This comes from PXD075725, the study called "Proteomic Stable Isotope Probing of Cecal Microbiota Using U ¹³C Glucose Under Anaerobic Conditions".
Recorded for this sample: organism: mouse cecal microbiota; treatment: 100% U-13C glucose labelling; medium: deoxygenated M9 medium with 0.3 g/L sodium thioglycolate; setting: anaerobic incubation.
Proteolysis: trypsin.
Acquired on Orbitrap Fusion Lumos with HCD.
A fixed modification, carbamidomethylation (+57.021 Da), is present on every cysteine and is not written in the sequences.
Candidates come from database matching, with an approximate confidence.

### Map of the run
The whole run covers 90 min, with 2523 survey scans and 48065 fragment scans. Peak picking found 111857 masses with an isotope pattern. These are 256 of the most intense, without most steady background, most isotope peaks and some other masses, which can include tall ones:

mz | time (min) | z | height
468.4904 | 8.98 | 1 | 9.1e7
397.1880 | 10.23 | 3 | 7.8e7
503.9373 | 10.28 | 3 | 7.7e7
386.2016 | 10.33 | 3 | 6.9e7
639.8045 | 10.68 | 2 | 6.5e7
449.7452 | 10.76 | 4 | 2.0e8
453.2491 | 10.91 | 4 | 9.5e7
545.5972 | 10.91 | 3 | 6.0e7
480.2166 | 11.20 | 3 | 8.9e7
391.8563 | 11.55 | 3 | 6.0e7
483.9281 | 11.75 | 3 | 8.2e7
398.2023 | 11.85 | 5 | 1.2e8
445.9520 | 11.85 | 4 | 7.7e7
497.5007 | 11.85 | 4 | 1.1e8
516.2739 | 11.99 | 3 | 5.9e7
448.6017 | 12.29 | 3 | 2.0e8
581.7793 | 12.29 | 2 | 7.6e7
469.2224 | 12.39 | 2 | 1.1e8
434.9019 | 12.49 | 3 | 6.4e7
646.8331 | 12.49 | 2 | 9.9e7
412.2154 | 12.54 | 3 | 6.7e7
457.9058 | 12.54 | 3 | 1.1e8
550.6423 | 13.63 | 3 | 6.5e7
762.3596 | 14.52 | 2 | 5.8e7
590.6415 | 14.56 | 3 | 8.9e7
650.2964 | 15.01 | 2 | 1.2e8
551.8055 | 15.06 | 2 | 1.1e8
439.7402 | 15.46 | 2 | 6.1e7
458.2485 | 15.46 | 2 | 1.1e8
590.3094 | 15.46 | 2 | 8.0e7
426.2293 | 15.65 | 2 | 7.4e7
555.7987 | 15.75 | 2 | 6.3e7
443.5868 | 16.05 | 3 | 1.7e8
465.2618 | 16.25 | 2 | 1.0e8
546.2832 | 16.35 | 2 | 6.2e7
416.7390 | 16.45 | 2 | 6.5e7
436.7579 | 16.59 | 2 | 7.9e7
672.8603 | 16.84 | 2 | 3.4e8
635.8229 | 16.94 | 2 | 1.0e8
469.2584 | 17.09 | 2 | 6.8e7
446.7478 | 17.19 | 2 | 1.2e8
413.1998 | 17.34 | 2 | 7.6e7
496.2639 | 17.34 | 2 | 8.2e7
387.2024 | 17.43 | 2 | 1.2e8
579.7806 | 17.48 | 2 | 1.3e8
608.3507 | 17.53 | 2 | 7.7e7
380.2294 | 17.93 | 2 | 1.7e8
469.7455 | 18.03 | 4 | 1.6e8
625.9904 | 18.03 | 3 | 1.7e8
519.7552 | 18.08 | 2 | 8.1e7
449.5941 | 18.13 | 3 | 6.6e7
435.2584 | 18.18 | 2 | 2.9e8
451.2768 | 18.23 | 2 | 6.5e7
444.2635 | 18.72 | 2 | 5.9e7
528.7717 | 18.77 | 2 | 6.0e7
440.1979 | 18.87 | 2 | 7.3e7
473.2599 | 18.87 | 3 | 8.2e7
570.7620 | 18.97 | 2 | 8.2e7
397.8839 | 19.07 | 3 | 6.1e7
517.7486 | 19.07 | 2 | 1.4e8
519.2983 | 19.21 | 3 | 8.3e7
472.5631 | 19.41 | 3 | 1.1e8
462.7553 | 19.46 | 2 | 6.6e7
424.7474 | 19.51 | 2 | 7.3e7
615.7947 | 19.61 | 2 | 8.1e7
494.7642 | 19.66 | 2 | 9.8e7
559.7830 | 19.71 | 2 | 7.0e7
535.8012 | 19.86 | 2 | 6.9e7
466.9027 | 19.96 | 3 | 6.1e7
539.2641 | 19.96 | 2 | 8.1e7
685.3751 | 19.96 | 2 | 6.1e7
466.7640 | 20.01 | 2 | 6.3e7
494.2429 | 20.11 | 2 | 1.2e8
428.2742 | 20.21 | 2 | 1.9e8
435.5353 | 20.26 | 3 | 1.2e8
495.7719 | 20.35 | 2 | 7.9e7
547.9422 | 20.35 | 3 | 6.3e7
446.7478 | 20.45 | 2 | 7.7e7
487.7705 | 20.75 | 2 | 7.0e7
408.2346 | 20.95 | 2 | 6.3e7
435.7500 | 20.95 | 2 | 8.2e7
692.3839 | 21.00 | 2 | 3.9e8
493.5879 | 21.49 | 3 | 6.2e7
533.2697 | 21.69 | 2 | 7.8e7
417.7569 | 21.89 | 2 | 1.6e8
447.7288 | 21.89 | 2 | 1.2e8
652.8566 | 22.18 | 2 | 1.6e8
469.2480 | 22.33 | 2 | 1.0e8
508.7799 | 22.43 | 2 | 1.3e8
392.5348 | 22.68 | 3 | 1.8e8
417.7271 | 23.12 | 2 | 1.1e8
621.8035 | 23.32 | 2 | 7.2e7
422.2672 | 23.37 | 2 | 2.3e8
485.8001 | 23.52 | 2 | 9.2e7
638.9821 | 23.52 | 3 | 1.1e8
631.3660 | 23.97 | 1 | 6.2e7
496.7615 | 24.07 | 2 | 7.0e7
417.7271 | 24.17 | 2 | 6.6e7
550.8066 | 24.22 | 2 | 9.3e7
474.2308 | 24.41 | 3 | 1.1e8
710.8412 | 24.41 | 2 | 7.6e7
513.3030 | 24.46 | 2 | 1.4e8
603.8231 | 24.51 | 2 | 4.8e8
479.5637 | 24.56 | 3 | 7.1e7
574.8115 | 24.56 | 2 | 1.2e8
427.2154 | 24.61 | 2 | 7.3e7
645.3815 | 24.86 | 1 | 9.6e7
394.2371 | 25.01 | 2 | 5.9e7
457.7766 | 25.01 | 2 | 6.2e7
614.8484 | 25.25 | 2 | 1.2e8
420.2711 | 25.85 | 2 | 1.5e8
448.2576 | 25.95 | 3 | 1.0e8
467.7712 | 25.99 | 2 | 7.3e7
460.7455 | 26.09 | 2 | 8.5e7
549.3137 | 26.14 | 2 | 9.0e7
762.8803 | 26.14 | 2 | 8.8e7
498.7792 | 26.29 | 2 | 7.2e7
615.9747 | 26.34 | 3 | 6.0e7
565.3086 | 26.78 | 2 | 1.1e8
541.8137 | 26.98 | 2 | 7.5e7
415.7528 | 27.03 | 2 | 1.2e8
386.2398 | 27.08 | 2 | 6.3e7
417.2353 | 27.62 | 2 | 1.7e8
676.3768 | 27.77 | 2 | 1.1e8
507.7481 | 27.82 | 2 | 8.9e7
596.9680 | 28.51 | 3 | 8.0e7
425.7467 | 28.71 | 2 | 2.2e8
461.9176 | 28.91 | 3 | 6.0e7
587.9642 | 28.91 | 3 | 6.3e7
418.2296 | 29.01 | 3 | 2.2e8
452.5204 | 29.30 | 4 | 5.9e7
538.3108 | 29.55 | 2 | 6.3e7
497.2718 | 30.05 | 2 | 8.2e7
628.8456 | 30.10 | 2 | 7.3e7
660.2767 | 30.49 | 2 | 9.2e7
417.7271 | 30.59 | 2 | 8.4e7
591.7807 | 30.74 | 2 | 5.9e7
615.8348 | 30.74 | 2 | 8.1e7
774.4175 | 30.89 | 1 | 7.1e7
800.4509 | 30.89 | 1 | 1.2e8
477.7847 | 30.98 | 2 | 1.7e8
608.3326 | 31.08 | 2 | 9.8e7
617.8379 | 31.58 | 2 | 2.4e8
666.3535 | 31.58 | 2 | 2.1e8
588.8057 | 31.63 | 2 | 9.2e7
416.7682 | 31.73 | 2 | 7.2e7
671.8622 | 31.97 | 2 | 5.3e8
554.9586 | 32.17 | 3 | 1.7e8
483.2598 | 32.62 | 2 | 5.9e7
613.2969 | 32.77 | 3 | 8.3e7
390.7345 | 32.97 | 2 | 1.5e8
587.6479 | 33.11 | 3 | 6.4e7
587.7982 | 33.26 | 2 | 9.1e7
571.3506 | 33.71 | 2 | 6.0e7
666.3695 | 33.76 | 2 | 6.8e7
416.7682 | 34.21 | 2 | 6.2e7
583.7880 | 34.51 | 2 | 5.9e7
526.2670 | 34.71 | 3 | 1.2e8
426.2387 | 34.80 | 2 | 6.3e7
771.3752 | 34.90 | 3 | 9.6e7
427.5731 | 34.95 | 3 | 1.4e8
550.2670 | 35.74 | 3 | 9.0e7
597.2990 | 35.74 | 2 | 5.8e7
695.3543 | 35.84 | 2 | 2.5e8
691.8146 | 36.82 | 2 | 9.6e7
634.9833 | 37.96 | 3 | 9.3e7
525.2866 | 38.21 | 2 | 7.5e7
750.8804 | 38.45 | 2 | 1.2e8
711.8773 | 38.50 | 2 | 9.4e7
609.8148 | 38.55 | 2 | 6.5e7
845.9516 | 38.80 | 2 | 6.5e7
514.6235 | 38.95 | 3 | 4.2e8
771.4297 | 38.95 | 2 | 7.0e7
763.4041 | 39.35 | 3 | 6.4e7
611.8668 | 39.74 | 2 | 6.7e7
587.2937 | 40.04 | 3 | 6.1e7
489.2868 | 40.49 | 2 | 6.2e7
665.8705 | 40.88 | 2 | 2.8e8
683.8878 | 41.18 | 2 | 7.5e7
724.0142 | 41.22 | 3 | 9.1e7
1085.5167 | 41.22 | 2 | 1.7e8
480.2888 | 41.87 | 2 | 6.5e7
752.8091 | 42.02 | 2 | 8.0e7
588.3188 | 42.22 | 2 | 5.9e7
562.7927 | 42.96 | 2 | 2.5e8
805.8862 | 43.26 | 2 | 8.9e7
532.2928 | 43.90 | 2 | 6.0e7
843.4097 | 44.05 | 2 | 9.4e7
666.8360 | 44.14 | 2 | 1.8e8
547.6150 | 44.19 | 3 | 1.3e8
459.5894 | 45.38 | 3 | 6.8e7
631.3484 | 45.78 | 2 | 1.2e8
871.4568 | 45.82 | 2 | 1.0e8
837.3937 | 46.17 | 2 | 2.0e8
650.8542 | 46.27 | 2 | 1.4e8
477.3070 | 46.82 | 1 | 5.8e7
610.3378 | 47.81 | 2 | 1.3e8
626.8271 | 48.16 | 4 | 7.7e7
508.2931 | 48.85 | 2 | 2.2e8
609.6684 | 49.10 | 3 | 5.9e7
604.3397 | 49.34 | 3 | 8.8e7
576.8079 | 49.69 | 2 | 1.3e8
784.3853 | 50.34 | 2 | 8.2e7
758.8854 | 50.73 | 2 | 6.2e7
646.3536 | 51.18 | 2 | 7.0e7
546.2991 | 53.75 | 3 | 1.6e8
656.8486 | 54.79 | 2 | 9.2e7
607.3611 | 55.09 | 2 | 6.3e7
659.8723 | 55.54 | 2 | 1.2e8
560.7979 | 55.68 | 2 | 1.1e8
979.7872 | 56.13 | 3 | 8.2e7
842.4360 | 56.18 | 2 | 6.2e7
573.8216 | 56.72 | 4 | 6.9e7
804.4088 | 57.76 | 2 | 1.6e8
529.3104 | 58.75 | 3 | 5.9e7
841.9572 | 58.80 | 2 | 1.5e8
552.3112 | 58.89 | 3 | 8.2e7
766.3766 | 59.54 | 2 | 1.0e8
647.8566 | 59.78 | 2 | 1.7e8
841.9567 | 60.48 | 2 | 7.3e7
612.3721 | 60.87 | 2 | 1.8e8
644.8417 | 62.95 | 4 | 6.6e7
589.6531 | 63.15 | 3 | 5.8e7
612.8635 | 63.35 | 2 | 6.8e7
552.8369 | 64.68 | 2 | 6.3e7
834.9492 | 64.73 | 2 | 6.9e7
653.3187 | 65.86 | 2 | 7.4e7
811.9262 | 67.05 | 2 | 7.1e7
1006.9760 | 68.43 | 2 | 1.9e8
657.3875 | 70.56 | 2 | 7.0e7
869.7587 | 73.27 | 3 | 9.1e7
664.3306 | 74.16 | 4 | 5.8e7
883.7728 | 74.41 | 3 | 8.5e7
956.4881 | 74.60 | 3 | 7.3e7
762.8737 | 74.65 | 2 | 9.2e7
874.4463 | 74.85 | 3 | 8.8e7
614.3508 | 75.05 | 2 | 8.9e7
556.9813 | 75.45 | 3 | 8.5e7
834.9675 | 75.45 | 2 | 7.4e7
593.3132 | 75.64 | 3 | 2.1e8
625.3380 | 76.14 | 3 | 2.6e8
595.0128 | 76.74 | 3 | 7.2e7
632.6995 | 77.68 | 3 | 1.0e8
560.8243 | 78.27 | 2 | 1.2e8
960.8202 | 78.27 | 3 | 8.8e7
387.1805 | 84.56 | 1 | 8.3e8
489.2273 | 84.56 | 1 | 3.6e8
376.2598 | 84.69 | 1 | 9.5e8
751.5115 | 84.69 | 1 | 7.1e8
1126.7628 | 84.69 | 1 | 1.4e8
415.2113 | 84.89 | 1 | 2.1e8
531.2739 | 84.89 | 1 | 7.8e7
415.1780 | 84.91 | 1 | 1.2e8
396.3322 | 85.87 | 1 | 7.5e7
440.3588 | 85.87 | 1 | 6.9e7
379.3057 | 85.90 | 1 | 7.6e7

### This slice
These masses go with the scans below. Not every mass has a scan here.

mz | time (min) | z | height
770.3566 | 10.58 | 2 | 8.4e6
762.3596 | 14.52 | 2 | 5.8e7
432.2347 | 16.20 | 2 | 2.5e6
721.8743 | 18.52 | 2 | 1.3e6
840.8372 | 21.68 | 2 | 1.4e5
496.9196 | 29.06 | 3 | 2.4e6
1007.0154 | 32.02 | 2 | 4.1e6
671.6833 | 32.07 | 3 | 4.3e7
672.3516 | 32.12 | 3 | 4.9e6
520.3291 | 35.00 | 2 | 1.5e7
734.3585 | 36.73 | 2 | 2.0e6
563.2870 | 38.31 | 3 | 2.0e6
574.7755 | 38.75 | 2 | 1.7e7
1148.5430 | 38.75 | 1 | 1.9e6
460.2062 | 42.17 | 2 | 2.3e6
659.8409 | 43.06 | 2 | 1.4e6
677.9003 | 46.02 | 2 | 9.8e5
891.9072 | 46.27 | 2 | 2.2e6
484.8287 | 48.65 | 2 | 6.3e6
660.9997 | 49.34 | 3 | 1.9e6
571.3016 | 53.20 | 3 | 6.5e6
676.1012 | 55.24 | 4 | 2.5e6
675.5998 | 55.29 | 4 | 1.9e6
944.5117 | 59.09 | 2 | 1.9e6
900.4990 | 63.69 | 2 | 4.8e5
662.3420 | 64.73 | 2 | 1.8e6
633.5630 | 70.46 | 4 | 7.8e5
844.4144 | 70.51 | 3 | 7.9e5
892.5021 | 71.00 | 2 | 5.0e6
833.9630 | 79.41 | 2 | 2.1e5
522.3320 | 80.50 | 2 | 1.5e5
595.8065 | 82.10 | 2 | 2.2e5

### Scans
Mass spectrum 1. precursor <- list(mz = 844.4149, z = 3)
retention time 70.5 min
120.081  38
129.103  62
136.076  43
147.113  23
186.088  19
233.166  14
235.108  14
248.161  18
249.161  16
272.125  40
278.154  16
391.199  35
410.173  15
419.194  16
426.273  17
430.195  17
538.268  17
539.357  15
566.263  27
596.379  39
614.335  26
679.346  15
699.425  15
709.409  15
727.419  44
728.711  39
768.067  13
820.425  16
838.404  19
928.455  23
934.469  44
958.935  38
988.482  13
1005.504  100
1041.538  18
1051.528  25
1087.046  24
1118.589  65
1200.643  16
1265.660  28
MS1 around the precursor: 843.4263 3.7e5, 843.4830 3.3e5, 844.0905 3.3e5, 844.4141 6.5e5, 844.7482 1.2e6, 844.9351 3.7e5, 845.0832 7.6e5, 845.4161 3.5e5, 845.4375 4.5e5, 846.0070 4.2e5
Suggested sequence: DDKAGTGIDSFSHYYTVIDVVTK [low, 60%]
Fragment matches:
Imm-F	120.081
y1-H2O+	129.103
Imm-Y	136.076
y1+	147.113
b5-H2O++	235.108
y2+	248.161
b4+	430.195
y19++	1051.528
y20++	1087.046
y10+	1200.643

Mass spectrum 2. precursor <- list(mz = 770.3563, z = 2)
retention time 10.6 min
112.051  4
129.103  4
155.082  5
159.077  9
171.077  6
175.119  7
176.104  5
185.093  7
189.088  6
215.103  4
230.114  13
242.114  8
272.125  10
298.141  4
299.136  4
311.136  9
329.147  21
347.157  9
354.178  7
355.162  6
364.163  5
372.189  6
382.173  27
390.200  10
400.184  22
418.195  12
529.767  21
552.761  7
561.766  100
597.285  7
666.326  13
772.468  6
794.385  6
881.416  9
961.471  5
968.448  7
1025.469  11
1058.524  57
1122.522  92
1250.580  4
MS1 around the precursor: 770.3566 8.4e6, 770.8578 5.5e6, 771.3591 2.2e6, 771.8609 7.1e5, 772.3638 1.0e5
Suggested sequence: STTGAPGSSQGSM(ox)SIR [very high, 99%]
Fragment matches:
internal PG	155.082
internal TG	159.077
b2-H2O+	171.077
y1+	175.119
b2+	189.088
internal TGA	230.114
internal PGS	242.114
b3-H2O+	272.125
b4-H2O+	329.147
b4+	347.157
a5+	390.200
b5-H2O+	400.184
b5+	418.195
y11-CH4SO++	529.767
y11-H2O++	552.761
y11++	561.766
y12++	597.285
y6+	666.326
y7+	794.385
y8+	881.416
y10-CH4SO+	961.471
y9+	968.448
y10+	1025.469
y11-CH4SO+	1058.524
y11+	1122.522
y13+	1250.580

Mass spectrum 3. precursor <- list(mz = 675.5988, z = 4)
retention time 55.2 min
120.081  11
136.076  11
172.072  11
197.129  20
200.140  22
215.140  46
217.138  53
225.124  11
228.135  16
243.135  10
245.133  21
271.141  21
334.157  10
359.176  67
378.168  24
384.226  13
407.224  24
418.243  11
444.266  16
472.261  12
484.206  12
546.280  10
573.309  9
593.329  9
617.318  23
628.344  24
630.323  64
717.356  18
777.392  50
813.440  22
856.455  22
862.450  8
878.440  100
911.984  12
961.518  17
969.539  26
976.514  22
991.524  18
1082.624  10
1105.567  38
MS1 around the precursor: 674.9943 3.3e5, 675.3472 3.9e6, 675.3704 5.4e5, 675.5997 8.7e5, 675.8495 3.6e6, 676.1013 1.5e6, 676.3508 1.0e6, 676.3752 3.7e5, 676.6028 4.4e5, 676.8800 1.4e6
Suggested sequence: EIGSDYIVVGRPITAAEDPVAAYHR [high, 90%]
Fragment matches:
Imm-Y	136.076
a2+	215.140
b2-H2O+	225.124
b2+	243.135
y7++	407.224
b5-H2O+	484.206
y4+	546.280
y5+	617.318
y7+	813.440
y16++	862.450
y17++	911.984
y18++	961.518
Likely interfering peptide: MINITFPDGSVR/2 at m/z 675.35, with b2+ 245.133, b3+ 359.176, y4+ 418.243, b4+ 472.261, b5+ 573.309, y6+ 630.323, y7+ 777.392, y8+ 878.440, y9+ 991.524, y10+ 1105.567

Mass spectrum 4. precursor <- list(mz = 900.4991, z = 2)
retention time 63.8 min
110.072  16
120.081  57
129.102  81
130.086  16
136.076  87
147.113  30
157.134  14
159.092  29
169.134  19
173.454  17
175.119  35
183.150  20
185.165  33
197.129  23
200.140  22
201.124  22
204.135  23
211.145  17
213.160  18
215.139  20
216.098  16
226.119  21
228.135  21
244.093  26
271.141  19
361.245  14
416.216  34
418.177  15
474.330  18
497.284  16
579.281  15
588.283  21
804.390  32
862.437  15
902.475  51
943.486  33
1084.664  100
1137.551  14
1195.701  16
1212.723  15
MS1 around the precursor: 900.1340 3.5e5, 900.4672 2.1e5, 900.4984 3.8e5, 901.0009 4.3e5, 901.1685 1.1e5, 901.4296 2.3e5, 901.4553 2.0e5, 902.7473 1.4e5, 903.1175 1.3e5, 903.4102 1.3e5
Suggested sequence: AAQM(ox)GLQPSDVVILTIK [high, 90%]
Fragment matches:
y1-H2O+	129.102
y1-NH3+	130.086
y1+	147.113
b3+	271.141
y3+	361.245
b4+	418.177
y4+	474.330
b6+	588.283
y10+	1084.664
y11-NH3+	1195.701
y11+	1212.723

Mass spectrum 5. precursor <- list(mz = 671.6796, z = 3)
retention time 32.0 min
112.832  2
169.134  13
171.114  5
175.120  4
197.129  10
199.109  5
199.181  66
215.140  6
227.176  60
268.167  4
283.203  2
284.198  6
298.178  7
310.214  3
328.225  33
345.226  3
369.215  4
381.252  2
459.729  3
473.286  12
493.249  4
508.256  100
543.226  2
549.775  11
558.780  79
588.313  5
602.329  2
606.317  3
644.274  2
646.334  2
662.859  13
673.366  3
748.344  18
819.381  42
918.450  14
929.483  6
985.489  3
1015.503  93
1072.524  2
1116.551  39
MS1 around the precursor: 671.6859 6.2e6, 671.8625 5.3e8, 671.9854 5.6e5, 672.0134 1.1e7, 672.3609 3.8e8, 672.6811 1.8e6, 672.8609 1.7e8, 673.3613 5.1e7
Suggested sequence: SRPFSAPGNAVGAQALDQAR [high, 90%]
Fragment matches:
y1+	175.120
b10++	493.249
y5+	602.329
b6+	646.334
y6+	673.366
y9+	929.483
b10+	985.489
Likely interfering peptide: LITPVACDQGLR/2 at m/z 671.86, with b2+ 227.176, b3+ 328.225, y3+ 345.226, y4+ 473.286, y5+ 588.313, y6+ 748.344, y7+ 819.381, y8+ 918.450, y9+ 1015.503, y10+ 1116.551

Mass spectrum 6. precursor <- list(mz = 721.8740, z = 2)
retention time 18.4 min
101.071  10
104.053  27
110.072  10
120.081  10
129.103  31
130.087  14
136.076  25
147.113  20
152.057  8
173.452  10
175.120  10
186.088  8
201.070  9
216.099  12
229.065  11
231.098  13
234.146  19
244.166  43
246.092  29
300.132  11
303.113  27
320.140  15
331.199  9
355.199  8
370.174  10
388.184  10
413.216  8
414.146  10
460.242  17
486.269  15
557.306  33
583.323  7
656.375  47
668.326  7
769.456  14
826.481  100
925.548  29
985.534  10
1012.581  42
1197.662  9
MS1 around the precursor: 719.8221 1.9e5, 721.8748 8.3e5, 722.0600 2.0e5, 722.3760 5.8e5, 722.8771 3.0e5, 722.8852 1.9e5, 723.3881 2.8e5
Suggested sequence: MNGQSVGIVANQPK [very high, 99%]
Fragment matches:
Imm-Q	101.071
Imm-M	104.053
y1-H2O+	129.103
y1-NH3+	130.087
y1+	147.113
internal GQ	186.088
internal QS	216.099
b2-NH3+	229.065
y2+	244.166
b2+	246.092
internal NGQ	300.132
b3+	303.113
y3-NH3+	355.199
internal VANQ	413.216
b4-NH3+	414.146
y4+	486.269
y5+	557.306
y6+	656.375
y7+	769.456
y8+	826.481
y9+	925.548
y10+	1012.581
y12+	1197.662

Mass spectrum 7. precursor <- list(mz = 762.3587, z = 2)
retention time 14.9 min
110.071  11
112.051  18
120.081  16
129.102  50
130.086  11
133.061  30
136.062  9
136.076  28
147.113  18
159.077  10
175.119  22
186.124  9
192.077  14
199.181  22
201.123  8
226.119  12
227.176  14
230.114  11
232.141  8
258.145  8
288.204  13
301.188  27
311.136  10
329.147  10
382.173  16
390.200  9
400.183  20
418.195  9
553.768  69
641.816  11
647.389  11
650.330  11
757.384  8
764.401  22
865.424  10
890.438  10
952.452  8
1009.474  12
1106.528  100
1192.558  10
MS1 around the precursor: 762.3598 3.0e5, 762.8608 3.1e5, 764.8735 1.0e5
Compared with scan 2, the neutral mass is about 16.00 Da lighter. Recurring here: that scan's b5+ and y1+. Moved by the same mass: that scan's y6+ to 650.330, y8+ to 865.424, y9+ to 952.452, y10+ to 1009.474, y11+ to 1106.528.
Suggested sequence: STTGAPGSSQGSMSIR [high, 90%]
Fragment matches:
y1+	175.119
internal GAP	226.119
internal TGA	230.114
y2+	288.204
b4-H2O+	329.147
a5+	390.200
b5-H2O+	400.183
b5+	418.195
y11++	553.768
y6+	650.330
y8+	865.424
y9+	952.452
y10+	1009.474
y11+	1106.528

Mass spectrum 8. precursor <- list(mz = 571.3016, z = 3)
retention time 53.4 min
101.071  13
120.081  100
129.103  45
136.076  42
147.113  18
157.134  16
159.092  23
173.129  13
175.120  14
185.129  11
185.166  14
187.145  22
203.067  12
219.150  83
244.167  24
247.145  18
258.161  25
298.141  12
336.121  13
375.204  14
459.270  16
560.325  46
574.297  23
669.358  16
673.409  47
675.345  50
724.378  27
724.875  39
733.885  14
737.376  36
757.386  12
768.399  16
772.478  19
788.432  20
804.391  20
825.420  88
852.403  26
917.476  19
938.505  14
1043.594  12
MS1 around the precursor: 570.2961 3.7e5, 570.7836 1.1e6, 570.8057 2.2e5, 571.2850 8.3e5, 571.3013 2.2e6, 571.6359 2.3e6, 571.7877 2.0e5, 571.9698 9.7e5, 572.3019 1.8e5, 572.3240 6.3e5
Suggested sequence: FVQMYGDVVLGMKPK [very high, 99%]
Fragment matches:
Imm-Q	101.071
Imm-F	120.081
y1-H2O+	129.103
Imm-Y	136.076
y1+	147.113
a2+	219.150
y2+	244.167
b2+	247.145
internal YGD	336.121
b3+	375.204
y5+	560.325
y12++	669.358
y6+	673.409
y13-H2O++	724.378
y13-NH3++	724.875
y7+	772.478
y10+	1043.594

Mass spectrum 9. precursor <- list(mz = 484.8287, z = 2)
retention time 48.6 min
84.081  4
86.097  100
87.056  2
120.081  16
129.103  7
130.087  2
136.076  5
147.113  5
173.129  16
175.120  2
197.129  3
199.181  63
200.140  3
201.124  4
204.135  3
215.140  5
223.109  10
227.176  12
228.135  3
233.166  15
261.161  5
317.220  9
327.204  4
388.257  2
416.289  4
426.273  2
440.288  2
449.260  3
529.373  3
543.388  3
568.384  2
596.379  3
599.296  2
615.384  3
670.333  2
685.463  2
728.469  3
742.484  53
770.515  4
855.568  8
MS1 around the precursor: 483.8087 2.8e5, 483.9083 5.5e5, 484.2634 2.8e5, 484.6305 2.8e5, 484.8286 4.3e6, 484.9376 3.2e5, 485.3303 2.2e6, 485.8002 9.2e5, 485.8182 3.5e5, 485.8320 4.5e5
Suggested sequence: IIGGVLVGIK [very high, 99%]
Fragment matches:
Imm-K-NH3	84.081
Imm-L/I	86.097
y1-H2O+	129.103
y1-NH3+	130.087
y1+	147.113
a2+	199.181
b2+	227.176
internal IGG	228.135
y3+	317.220
internal IGGV	327.204
y4+	416.289
b5+	440.288
y5+	529.373
y7+	685.463
y8+	742.484
y9+	855.568

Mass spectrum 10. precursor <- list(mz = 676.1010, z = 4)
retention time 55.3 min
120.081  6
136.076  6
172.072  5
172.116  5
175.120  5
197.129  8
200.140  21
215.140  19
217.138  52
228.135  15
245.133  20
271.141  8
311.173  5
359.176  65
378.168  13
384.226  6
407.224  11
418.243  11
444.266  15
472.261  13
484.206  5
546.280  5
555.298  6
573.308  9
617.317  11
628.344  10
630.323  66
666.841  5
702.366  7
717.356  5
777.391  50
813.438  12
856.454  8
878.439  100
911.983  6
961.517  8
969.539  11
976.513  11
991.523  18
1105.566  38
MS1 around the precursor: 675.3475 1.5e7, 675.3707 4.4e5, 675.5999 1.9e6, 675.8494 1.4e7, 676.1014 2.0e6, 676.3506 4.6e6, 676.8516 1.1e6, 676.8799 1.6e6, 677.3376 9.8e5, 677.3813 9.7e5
Suggested sequence: EIGSDYIVVGRPITAAEDPVAAYHR isolated at M+2 [high, 90%]
Fragment matches:
Imm-Y	136.076
y1+	175.120
a2+	215.140
y7++	407.224
b5-H2O+	484.206
y4+	546.280
y5+	617.317
y7+	813.438
y17++	911.983
y18++	961.517

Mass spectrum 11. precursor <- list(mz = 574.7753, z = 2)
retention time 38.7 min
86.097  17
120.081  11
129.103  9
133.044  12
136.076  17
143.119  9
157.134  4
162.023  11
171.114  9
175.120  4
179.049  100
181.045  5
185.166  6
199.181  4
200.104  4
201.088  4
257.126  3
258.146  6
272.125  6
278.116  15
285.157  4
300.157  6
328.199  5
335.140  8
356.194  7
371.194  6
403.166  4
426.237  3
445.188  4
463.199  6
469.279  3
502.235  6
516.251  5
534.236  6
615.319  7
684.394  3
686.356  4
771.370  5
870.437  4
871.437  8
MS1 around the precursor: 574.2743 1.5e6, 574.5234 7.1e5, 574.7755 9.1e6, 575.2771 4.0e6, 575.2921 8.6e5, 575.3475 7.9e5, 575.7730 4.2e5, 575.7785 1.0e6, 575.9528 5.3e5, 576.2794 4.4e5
Suggested sequence: VAEAMLAQGVC [very high, 99%]
Fragment matches:
Imm-L/I	86.097
Imm-C(cam)	133.044
a2+	143.119
b2+	171.114
y1+	179.049
internal AQ	200.104
internal AE	201.088
internal AQG	257.126
internal AEA	272.125
y2+	278.116
internal QGV	285.157
b3+	300.157
y3+	335.140
internal AQGV	356.194
b4+	371.194
internal AEAM	403.166
y4-H2O+	445.188
y4+	463.199
b5+	502.235
y5+	534.236
b6+	615.319
b7+	686.356
b9+	871.437

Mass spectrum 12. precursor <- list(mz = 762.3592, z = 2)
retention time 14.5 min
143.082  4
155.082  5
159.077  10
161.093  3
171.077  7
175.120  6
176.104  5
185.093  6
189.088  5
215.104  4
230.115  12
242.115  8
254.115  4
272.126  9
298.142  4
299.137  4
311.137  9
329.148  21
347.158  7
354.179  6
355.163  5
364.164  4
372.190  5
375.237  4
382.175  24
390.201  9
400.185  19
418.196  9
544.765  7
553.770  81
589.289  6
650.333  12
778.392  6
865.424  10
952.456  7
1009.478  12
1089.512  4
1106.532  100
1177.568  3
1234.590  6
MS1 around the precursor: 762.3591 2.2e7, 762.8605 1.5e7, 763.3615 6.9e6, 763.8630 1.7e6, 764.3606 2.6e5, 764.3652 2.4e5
Same precursor as scan 7 and at about the same time. Shared peaks include scan 7's b5+, y1+, y6+, y8+, y9+, y10+, y11+ and y11++.
Suggested sequence: STTGAPGSSQGSMSIR [very high, 99%]
Fragment matches:
internal PG	155.082
internal TG	159.077
a2+	161.093
b2-H2O+	171.077
y1+	175.120
b2+	189.088
internal TGA	230.115
internal PGS	242.115
b3-H2O+	272.126
b4-H2O+	329.148
b4+	347.158
y3+	375.237
a5+	390.201
b5-H2O+	400.185
b5+	418.196
y11-H2O++	544.765
y11++	553.770
y12++	589.289
y6+	650.333
y7+	778.392
y8+	865.424
y9+	952.456
y10+	1009.478
y11-NH3+	1089.512
y11+	1106.532
y12+	1177.568
y13+	1234.590

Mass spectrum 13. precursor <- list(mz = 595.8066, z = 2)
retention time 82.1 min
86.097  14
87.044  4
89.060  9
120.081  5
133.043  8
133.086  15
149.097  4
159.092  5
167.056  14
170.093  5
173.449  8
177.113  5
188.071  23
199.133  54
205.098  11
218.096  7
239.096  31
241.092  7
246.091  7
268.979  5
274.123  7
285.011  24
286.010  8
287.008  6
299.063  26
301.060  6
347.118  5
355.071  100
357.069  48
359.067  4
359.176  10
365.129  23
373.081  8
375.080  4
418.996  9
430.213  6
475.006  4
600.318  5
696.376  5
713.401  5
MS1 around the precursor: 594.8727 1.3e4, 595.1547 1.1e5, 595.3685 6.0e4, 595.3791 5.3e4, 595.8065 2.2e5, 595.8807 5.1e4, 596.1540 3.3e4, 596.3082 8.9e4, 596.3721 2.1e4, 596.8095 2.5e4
Suggested sequence: NMLALGLLCW [very high, 99%]
Fragment matches:
Imm-L/I	86.097
Imm-C(cam)	133.043
Imm-W	159.092
y1+	205.098
a2+	218.096
b2+	246.091
y2-H2O+	347.118
b3+	359.176
y2+	365.129
b4+	430.213
b6+	600.318
b7-NH3+	696.376
b7+	713.401

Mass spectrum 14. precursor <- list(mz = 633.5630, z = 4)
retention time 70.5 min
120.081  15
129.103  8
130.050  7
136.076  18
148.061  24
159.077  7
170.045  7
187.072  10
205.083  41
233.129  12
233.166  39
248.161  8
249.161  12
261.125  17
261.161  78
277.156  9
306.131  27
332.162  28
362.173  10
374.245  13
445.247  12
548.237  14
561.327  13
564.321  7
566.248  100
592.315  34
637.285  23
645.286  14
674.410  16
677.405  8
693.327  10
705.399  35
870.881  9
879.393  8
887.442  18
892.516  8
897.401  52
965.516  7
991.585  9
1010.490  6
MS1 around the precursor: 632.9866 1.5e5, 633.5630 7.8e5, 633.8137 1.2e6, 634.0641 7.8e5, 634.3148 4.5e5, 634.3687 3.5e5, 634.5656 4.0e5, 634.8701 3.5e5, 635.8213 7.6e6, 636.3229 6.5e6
Suggested sequence: DDKAGTGIDSFSHYYTVIDVVTK [low, 60%]
Fragment matches:
Imm-F	120.081
y1-H2O+	129.103
Imm-Y	136.076
y2+	248.161
y5+	561.327
y10-NH3++	592.315
b7+	645.286
y6+	674.410
b16-H2O++	870.881
y15++	887.442

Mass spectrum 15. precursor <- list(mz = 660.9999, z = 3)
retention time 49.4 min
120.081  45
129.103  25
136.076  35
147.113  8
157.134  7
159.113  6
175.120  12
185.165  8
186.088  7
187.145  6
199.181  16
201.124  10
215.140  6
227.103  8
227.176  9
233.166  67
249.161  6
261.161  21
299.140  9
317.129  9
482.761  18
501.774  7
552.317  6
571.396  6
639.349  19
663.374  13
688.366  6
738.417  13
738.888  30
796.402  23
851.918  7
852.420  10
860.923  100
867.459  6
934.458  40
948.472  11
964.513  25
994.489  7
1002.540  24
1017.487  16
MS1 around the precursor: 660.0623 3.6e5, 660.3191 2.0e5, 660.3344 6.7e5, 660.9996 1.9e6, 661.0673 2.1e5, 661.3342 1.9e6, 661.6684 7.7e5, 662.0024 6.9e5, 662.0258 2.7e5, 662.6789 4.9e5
Suggested sequence: LFEDCRPVPEVSYTIR [very high, 99%]
Fragment matches:
Imm-F	120.081
Imm-Y	136.076
y1+	175.120
internal TI-CO	187.145
internal TI	215.140
internal PE	227.103
a2+	233.166
b2+	261.161
y8++	482.761
y4+	552.317
y5+	639.349
y6+	738.417
y12++	738.888
y13++	796.402
y14-H2O++	851.918
y14-H2O++ iso1	852.420
y14++	860.923
y7+	867.459
y15++	934.458
y8+	964.513
b8+	1017.487

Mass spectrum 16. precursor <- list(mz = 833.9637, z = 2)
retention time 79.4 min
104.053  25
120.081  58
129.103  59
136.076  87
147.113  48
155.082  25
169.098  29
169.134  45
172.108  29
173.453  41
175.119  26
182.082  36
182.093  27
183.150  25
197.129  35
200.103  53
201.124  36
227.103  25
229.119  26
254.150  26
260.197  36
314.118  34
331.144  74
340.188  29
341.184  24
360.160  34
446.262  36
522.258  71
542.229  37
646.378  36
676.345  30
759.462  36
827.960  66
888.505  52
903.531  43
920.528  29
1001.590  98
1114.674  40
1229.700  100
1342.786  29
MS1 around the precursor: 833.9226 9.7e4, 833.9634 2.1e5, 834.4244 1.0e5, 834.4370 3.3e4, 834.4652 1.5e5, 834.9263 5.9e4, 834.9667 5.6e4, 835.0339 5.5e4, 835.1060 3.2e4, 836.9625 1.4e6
Suggested sequence: LGGFEFIYIPEIIR [low, 55%]
Fragment matches:
Imm-F	120.081
Imm-Y	136.076
y1+	175.119
y7+	903.531

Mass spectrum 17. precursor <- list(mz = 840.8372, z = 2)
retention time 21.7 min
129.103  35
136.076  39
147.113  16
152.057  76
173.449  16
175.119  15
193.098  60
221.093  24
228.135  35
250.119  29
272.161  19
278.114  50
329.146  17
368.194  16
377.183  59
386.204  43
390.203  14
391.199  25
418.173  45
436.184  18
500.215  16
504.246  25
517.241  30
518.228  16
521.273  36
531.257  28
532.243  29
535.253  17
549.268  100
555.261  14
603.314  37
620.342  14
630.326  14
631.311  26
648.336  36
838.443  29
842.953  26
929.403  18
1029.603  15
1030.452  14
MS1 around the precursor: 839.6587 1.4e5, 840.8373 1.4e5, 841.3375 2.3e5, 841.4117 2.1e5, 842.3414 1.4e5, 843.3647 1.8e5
Suggested sequence: GYADEDTGTSEYNMK [high, 90%]
Fragment matches:
y1-H2O+	129.103
Imm-Y	136.076
y1+	147.113
a2+	193.098
b2+	221.093
y4+	555.261
y8+	929.403
y9+	1030.452

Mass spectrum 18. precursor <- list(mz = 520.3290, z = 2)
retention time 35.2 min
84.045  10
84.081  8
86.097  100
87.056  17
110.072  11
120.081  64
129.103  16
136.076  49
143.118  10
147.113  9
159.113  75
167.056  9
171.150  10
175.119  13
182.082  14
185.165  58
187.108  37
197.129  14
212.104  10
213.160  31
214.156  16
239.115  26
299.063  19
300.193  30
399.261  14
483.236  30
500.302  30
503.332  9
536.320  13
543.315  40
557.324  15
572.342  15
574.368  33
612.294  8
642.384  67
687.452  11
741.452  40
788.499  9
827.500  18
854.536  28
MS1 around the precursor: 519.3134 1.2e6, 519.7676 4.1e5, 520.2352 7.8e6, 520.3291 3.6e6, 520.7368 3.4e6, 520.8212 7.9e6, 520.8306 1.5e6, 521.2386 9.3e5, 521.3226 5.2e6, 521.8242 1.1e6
Suggested sequence: IVAALPTINK [high, 90%]
Fragment matches:
Imm-K-NH3	84.081
Imm-L/I	86.097
Imm-N	87.056
y1-H2O+	129.103
y1+	147.113
a2+	185.165
b2+	213.160
y5+	572.342
y8+	827.500
Likely interfering peptide: SVIVVGPELK/2 at m/z 520.82, with b2+ 187.108, b3+ 300.193, b4+ 399.261, y5+ 543.315, y6+ 642.384, y7+ 741.452, y8+ 854.536

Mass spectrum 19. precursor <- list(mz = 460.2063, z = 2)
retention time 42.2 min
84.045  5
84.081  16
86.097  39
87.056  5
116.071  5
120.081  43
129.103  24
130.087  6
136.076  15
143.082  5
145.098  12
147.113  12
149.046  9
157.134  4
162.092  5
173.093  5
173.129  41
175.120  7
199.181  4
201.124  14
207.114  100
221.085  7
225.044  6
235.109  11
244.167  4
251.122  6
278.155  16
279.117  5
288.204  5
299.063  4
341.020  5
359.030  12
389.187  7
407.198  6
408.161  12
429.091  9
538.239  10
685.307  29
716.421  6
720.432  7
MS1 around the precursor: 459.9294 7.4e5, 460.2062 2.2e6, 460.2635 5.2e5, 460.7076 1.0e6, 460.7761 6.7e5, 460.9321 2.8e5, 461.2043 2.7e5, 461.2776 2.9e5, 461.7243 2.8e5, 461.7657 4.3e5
Suggested sequence: SFFMEMK [very high, 99%]
Fragment matches:
Imm-E-H2O	84.045
Imm-K-NH3	84.081
Imm-F	120.081
y1-H2O+	129.103
y1-NH3+	130.087
y1+	147.113
a2+	207.114
b2+	235.109
internal FM-CO	251.122
y2+	278.155
internal FM	279.117
y3-H2O+	389.187
y3+	407.198
internal FME	408.161
y4+	538.239
y5+	685.307

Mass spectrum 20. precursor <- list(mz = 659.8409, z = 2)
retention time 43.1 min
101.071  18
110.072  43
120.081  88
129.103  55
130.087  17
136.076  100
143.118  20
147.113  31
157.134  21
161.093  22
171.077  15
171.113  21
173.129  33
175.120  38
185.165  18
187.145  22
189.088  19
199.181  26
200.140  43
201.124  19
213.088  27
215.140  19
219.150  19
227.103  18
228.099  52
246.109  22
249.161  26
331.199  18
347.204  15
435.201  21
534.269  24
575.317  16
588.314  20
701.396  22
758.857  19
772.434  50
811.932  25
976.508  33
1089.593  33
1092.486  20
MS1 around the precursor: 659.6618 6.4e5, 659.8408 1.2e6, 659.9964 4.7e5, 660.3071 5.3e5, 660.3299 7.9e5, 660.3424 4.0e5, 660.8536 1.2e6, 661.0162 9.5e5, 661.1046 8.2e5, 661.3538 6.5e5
Suggested sequence: FDGNIAIENGLR [high, 90%]
Fragment matches:
Imm-F	120.081
y1+	175.120
y5+	588.314
y6+	701.396
y7+	772.434

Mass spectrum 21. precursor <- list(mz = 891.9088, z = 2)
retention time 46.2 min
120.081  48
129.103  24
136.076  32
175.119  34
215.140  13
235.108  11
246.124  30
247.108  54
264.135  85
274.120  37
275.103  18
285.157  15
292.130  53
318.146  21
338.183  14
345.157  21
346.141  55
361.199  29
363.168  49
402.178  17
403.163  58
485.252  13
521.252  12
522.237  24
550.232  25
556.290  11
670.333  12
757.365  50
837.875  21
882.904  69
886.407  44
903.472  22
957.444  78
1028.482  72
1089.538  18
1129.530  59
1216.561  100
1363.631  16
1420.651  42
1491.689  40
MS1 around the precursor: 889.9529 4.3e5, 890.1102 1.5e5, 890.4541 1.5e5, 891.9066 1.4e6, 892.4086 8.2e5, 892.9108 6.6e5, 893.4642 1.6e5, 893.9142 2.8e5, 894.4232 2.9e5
Suggested sequence: QYAGFSTAAESNAFYR [very high, 99%]
Fragment matches:
Imm-F	120.081
Imm-Y	136.076
y1+	175.119
internal YA	235.108
a2+	264.135
b2-H2O+	274.120
b2-NH3+	275.103
b2+	292.130
y2+	338.183
b3-H2O+	345.157
b3-NH3+	346.141
b3+	363.168
b4-H2O+	402.178
b4-NH3+	403.163
y3+	485.252
b5-NH3+	550.232
y4+	556.290
y5+	670.333
y6+	757.365
precursor-H2O++	882.904
y7+	886.407
y8+	957.444
y9+	1028.482
y10+	1129.530
y11+	1216.561
y12+	1363.631
y13+	1420.651
y14+	1491.689

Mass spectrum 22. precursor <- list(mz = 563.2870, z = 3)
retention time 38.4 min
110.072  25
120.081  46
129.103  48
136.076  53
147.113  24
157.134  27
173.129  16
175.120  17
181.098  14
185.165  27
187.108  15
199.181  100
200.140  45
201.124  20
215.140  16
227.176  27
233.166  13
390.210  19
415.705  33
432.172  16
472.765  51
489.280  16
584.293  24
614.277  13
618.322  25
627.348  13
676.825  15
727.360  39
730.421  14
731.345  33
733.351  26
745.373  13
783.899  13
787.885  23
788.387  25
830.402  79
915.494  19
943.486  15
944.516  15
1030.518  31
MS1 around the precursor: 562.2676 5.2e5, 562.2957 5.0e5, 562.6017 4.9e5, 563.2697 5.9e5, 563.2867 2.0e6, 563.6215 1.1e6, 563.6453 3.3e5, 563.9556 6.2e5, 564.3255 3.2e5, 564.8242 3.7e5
Suggested sequence: ILMYHSLPDEVNTR [very high, 99%]
Fragment matches:
Imm-H	110.072
Imm-Y	136.076
internal SL-CO	173.129
y1+	175.120
a2+	199.181
internal SL	201.124
b2+	227.176
y3+	390.210
y7++	415.705
internal MYH	432.172
y4+	489.280
y10++	584.293
y5+	618.322
b6-H2O+	727.360
y12++	731.345
y6+	733.351
b6+	745.373
y13++	787.885
y13++ iso1	788.387
y7+	830.402
y8+	943.486
y9+	1030.518

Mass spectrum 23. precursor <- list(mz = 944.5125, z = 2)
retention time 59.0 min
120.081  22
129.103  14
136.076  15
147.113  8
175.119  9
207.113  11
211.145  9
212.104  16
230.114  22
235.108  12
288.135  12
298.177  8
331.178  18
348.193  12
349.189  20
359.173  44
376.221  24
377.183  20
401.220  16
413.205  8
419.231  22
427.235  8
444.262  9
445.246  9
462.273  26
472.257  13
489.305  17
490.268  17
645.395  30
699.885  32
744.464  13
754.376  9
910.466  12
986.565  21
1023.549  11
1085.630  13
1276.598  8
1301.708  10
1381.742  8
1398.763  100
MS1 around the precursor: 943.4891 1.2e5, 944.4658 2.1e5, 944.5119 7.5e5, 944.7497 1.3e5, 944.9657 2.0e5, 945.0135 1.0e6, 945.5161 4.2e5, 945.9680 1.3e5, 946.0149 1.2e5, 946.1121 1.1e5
Suggested sequence: AASFLPSEVNQVGVITQK [very high, 99%]
Fragment matches:
Imm-F	120.081
y1-H2O+	129.103
y1+	147.113
internal SF-CO	207.113
internal LP	211.145
b3-H2O+	212.104
b3+	230.114
internal SF	235.108
internal LPS	298.177
internal SFL	348.193
a4+	349.189
b4-H2O+	359.173
y3+	376.221
b4+	377.183
internal PSEV	413.205
internal ASFL	419.231
internal SFLP	445.246
a5+	462.273
b5-H2O+	472.257
y4+	489.305
b5+	490.268
y6+	645.395
y13++	699.885
y7+	744.464
y9+	986.565
y10+	1085.630
y12+	1301.708
y13-NH3+	1381.742
y13+	1398.763

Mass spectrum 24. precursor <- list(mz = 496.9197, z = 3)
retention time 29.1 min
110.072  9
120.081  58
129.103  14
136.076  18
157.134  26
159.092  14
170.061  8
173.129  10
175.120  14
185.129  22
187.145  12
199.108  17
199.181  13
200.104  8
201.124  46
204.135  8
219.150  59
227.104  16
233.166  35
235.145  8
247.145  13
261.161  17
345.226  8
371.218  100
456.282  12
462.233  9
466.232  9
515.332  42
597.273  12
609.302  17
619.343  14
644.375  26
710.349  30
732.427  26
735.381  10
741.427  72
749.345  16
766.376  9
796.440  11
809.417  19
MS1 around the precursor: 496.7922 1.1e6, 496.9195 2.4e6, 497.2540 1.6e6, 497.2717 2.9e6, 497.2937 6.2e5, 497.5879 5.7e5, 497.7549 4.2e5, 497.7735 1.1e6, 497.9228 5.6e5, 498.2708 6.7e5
Suggested sequence: WAALQGISEDDRK [low, 60%]
Fragment matches:
y1-H2O+	129.103
Imm-W	159.092
y6+	749.345
b8-H2O+	809.417

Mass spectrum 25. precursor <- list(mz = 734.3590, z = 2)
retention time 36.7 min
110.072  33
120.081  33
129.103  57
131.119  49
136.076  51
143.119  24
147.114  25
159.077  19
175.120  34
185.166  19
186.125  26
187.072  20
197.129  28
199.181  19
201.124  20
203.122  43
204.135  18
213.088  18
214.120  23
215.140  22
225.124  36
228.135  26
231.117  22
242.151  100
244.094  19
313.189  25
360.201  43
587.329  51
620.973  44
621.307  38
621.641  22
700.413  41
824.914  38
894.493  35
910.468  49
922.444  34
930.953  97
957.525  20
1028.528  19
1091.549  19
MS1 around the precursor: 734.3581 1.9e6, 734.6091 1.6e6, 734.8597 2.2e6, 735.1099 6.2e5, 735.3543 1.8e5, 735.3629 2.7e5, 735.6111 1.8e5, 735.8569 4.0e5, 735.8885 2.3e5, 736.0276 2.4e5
Suggested sequence: INSNEPGFYLEGK [moderate, 75%]
Fragment matches:
Imm-F	120.081
y1-H2O+	129.103
Imm-Y	136.076
y1+	147.114
y2-H2O+	186.125
y2+	204.135
b2+	228.135
y8+	910.468

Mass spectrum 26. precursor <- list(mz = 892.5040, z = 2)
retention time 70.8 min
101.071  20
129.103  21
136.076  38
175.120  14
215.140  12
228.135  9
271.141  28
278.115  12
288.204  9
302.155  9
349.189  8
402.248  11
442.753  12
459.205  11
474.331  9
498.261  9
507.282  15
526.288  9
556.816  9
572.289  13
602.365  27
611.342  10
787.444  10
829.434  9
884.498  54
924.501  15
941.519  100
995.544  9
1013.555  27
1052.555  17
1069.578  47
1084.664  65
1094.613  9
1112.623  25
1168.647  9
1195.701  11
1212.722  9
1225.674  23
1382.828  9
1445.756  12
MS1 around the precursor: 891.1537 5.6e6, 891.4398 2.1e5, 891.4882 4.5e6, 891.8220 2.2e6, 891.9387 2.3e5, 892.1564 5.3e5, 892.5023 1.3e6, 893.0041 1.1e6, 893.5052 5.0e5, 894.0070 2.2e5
Against scan 4, this peptide measures about 15.99 Da lighter. Shared peaks include scan 4's b3+, y4+, y10+ and y11+. Shifted by that mass: that scan's b6+ to 572.289.
Suggested sequence: AAQMGLQPSDVVILTIK [high, 90%]
Fragment matches:
Imm-Q	101.071
y1-H2O+	129.103
b3+	271.141
internal MGL	302.155
b5+	459.205
y4+	474.331
internal PSDVV	498.261
b6+	572.289
internal PSDVVI	611.342
y10+	1084.664
y11-NH3+	1195.701
y11+	1212.722
y13+	1382.828

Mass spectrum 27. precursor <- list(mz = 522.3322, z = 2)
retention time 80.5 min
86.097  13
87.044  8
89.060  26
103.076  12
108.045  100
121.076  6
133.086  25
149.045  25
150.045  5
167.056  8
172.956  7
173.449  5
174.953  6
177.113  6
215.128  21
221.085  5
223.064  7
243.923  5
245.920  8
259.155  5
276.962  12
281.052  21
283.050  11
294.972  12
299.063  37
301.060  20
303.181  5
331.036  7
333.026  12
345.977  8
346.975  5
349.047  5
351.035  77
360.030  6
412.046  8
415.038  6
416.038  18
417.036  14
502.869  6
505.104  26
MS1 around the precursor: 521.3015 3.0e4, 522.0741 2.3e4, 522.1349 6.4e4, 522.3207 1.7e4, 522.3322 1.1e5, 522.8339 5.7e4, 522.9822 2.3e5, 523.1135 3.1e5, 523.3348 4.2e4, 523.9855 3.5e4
Suggested sequence: none found

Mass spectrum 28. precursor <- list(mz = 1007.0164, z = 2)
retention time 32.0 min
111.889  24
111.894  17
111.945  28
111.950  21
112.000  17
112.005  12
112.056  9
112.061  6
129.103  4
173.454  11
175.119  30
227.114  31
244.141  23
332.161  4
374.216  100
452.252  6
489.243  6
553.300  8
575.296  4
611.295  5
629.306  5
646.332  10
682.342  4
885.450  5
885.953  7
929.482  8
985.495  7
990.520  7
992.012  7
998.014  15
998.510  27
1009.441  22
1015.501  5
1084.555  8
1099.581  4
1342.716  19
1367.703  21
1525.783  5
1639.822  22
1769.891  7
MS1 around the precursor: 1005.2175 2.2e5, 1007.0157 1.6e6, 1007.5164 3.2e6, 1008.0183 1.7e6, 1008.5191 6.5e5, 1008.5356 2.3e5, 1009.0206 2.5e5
The same neutral mass as scan 5, in a different charge state and at about the same time. Recurring here: that scan's b6+, b10+, y1+ and y9+.
Suggested sequence: SRPFSAPGNAVGAQALDQAR [very high, 99%]
Fragment matches:
y1+	175.119
b2-NH3+	227.114
b2+	244.141
internal PFS	332.161
y3+	374.216
y4+	489.243
b5+	575.296
b6-NH3+	629.306
b6+	646.332
y18++	885.450
y18++ iso1	885.953
y9+	929.482
b10+	985.495
precursor-H2O++	998.014
precursor-NH3++	998.510
b11+	1084.555
y11+	1099.581
y14+	1367.703
y16+	1525.783
b17+	1639.822
y18+	1769.891

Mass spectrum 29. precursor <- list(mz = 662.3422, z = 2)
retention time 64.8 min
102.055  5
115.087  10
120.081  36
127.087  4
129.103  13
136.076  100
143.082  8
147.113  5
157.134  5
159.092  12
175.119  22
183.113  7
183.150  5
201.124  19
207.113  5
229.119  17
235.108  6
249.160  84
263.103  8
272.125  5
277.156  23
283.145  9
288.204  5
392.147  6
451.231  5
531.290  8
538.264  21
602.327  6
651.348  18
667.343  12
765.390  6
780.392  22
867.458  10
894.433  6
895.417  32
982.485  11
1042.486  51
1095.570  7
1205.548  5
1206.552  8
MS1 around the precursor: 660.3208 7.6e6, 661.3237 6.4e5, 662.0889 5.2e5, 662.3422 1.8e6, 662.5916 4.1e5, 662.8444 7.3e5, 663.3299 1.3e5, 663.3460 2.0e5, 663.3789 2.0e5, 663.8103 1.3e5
Suggested sequence: LDLDSLSYELR [very high, 99%]
Fragment matches:
Imm-E	102.055
Imm-Y	136.076
y1+	175.119
a2+	201.124
b2+	229.119
y2+	288.204
y5+	667.343
y7+	867.458
y8+	982.485
y9+	1095.570

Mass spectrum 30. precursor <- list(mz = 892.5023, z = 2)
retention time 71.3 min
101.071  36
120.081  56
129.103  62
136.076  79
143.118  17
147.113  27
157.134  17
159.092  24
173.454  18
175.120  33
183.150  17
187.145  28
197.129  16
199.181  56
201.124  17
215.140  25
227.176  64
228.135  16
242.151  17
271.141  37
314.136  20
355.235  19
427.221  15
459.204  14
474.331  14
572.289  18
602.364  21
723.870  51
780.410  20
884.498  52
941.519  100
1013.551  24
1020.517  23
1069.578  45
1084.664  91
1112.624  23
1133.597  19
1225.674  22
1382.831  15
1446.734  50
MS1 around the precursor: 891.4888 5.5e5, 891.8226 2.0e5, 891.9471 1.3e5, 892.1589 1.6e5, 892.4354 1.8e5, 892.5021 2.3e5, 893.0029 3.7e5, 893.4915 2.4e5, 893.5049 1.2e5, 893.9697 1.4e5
The same precursor as scan 26 and at about the same time. Shared peaks include that scan's b3+, b5+, b6+, y4+, y10+ and y13+.
Suggested sequence: AAQMGLQPSDVVILTIK [high, 90%]
Fragment matches:
Imm-Q	101.071
y1-H2O+	129.103
y1+	147.113
b3+	271.141
b5+	459.204
y4+	474.331
b6+	572.289
y10+	1084.664
y13+	1382.831

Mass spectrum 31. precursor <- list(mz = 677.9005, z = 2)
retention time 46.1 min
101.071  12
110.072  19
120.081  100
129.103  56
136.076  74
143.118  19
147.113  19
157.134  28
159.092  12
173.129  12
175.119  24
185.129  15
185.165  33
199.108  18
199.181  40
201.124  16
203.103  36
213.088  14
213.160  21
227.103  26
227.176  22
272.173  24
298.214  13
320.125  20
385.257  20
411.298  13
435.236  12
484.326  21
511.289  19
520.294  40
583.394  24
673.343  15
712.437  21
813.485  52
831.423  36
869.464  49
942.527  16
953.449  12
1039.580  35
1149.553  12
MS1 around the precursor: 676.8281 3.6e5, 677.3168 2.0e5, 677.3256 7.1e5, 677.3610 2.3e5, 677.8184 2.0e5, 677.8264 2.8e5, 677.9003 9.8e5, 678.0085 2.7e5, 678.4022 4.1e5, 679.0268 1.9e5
Suggested sequence: IILALPEQSGVSK [low, 60%] or IIALDTTLIEPR [very low, 5%]
Fragment matches (first sequence):
Imm-Q	101.071
y1-H2O+	129.103
y1+	147.113
a2+	199.181
b2+	227.176
b4+	411.298
y8+	831.423

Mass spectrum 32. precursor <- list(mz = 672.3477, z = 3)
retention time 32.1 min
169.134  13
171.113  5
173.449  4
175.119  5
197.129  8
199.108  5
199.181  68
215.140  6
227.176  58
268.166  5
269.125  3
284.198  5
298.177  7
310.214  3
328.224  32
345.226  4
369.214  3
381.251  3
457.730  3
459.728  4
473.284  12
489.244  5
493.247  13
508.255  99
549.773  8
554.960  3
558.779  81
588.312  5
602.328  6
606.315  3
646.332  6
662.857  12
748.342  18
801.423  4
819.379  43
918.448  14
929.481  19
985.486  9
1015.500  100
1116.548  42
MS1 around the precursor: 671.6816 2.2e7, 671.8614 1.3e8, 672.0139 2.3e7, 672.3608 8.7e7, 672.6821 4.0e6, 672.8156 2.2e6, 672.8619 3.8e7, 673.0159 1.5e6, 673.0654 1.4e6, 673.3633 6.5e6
Suggested sequence: SRPFSAPGNAVGAQALDQAR isolated at M+2 [high, 90%]
Fragment matches:
y1+	175.119
b9++	457.730
y4+	489.244
b10++	493.247
y5+	602.328
b6+	646.332
y7+	801.423
y9+	929.481
b10+	985.486

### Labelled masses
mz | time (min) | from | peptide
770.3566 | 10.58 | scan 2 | STTGAPGSSQGSM(ox)SIR
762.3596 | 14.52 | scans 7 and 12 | STTGAPGSSQGSMSIR
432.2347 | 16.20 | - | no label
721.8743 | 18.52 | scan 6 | MNGQSVGIVANQPK
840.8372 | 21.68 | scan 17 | GYADEDTGTSEYNMK
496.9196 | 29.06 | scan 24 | WAALQGISEDDRK (uncertain)
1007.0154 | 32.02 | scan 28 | SRPFSAPGNAVGAQALDQAR
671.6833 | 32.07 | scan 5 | SRPFSAPGNAVGAQALDQAR
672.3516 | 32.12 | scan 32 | SRPFSAPGNAVGAQALDQAR isolated at M+2
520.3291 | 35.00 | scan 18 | IVAALPTINK
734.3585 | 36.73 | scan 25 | INSNEPGFYLEGK (uncertain)
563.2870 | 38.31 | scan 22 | ILMYHSLPDEVNTR
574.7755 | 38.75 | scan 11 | VAEAMLAQGVC
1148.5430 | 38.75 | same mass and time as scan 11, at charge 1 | VAEAMLAQGVC
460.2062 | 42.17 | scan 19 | SFFMEMK
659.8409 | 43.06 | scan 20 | FDGNIAIENGLR
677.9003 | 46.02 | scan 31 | IILALPEQSGVSK (uncertain)
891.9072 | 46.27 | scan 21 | QYAGFSTAAESNAFYR
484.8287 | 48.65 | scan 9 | IIGGVLVGIK
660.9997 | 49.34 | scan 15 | LFEDCRPVPEVSYTIR
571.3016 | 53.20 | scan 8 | FVQMYGDVVLGMKPK
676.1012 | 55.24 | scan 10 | EIGSDYIVVGRPITAAEDPVAAYHR isolated at M+2
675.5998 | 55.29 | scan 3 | EIGSDYIVVGRPITAAEDPVAAYHR
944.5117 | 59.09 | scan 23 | AASFLPSEVNQVGVITQK
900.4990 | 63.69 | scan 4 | AAQM(ox)GLQPSDVVILTIK
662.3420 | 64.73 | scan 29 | LDLDSLSYELR
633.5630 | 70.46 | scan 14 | DDKAGTGIDSFSHYYTVIDVVTK (uncertain)
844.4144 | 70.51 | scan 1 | DDKAGTGIDSFSHYYTVIDVVTK (uncertain)
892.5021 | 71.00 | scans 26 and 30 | AAQMGLQPSDVVILTIK
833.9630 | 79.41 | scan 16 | LGGFEFIYIPEIIR (uncertain)
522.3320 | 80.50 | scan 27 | no label
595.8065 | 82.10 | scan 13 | NMLALGLLCW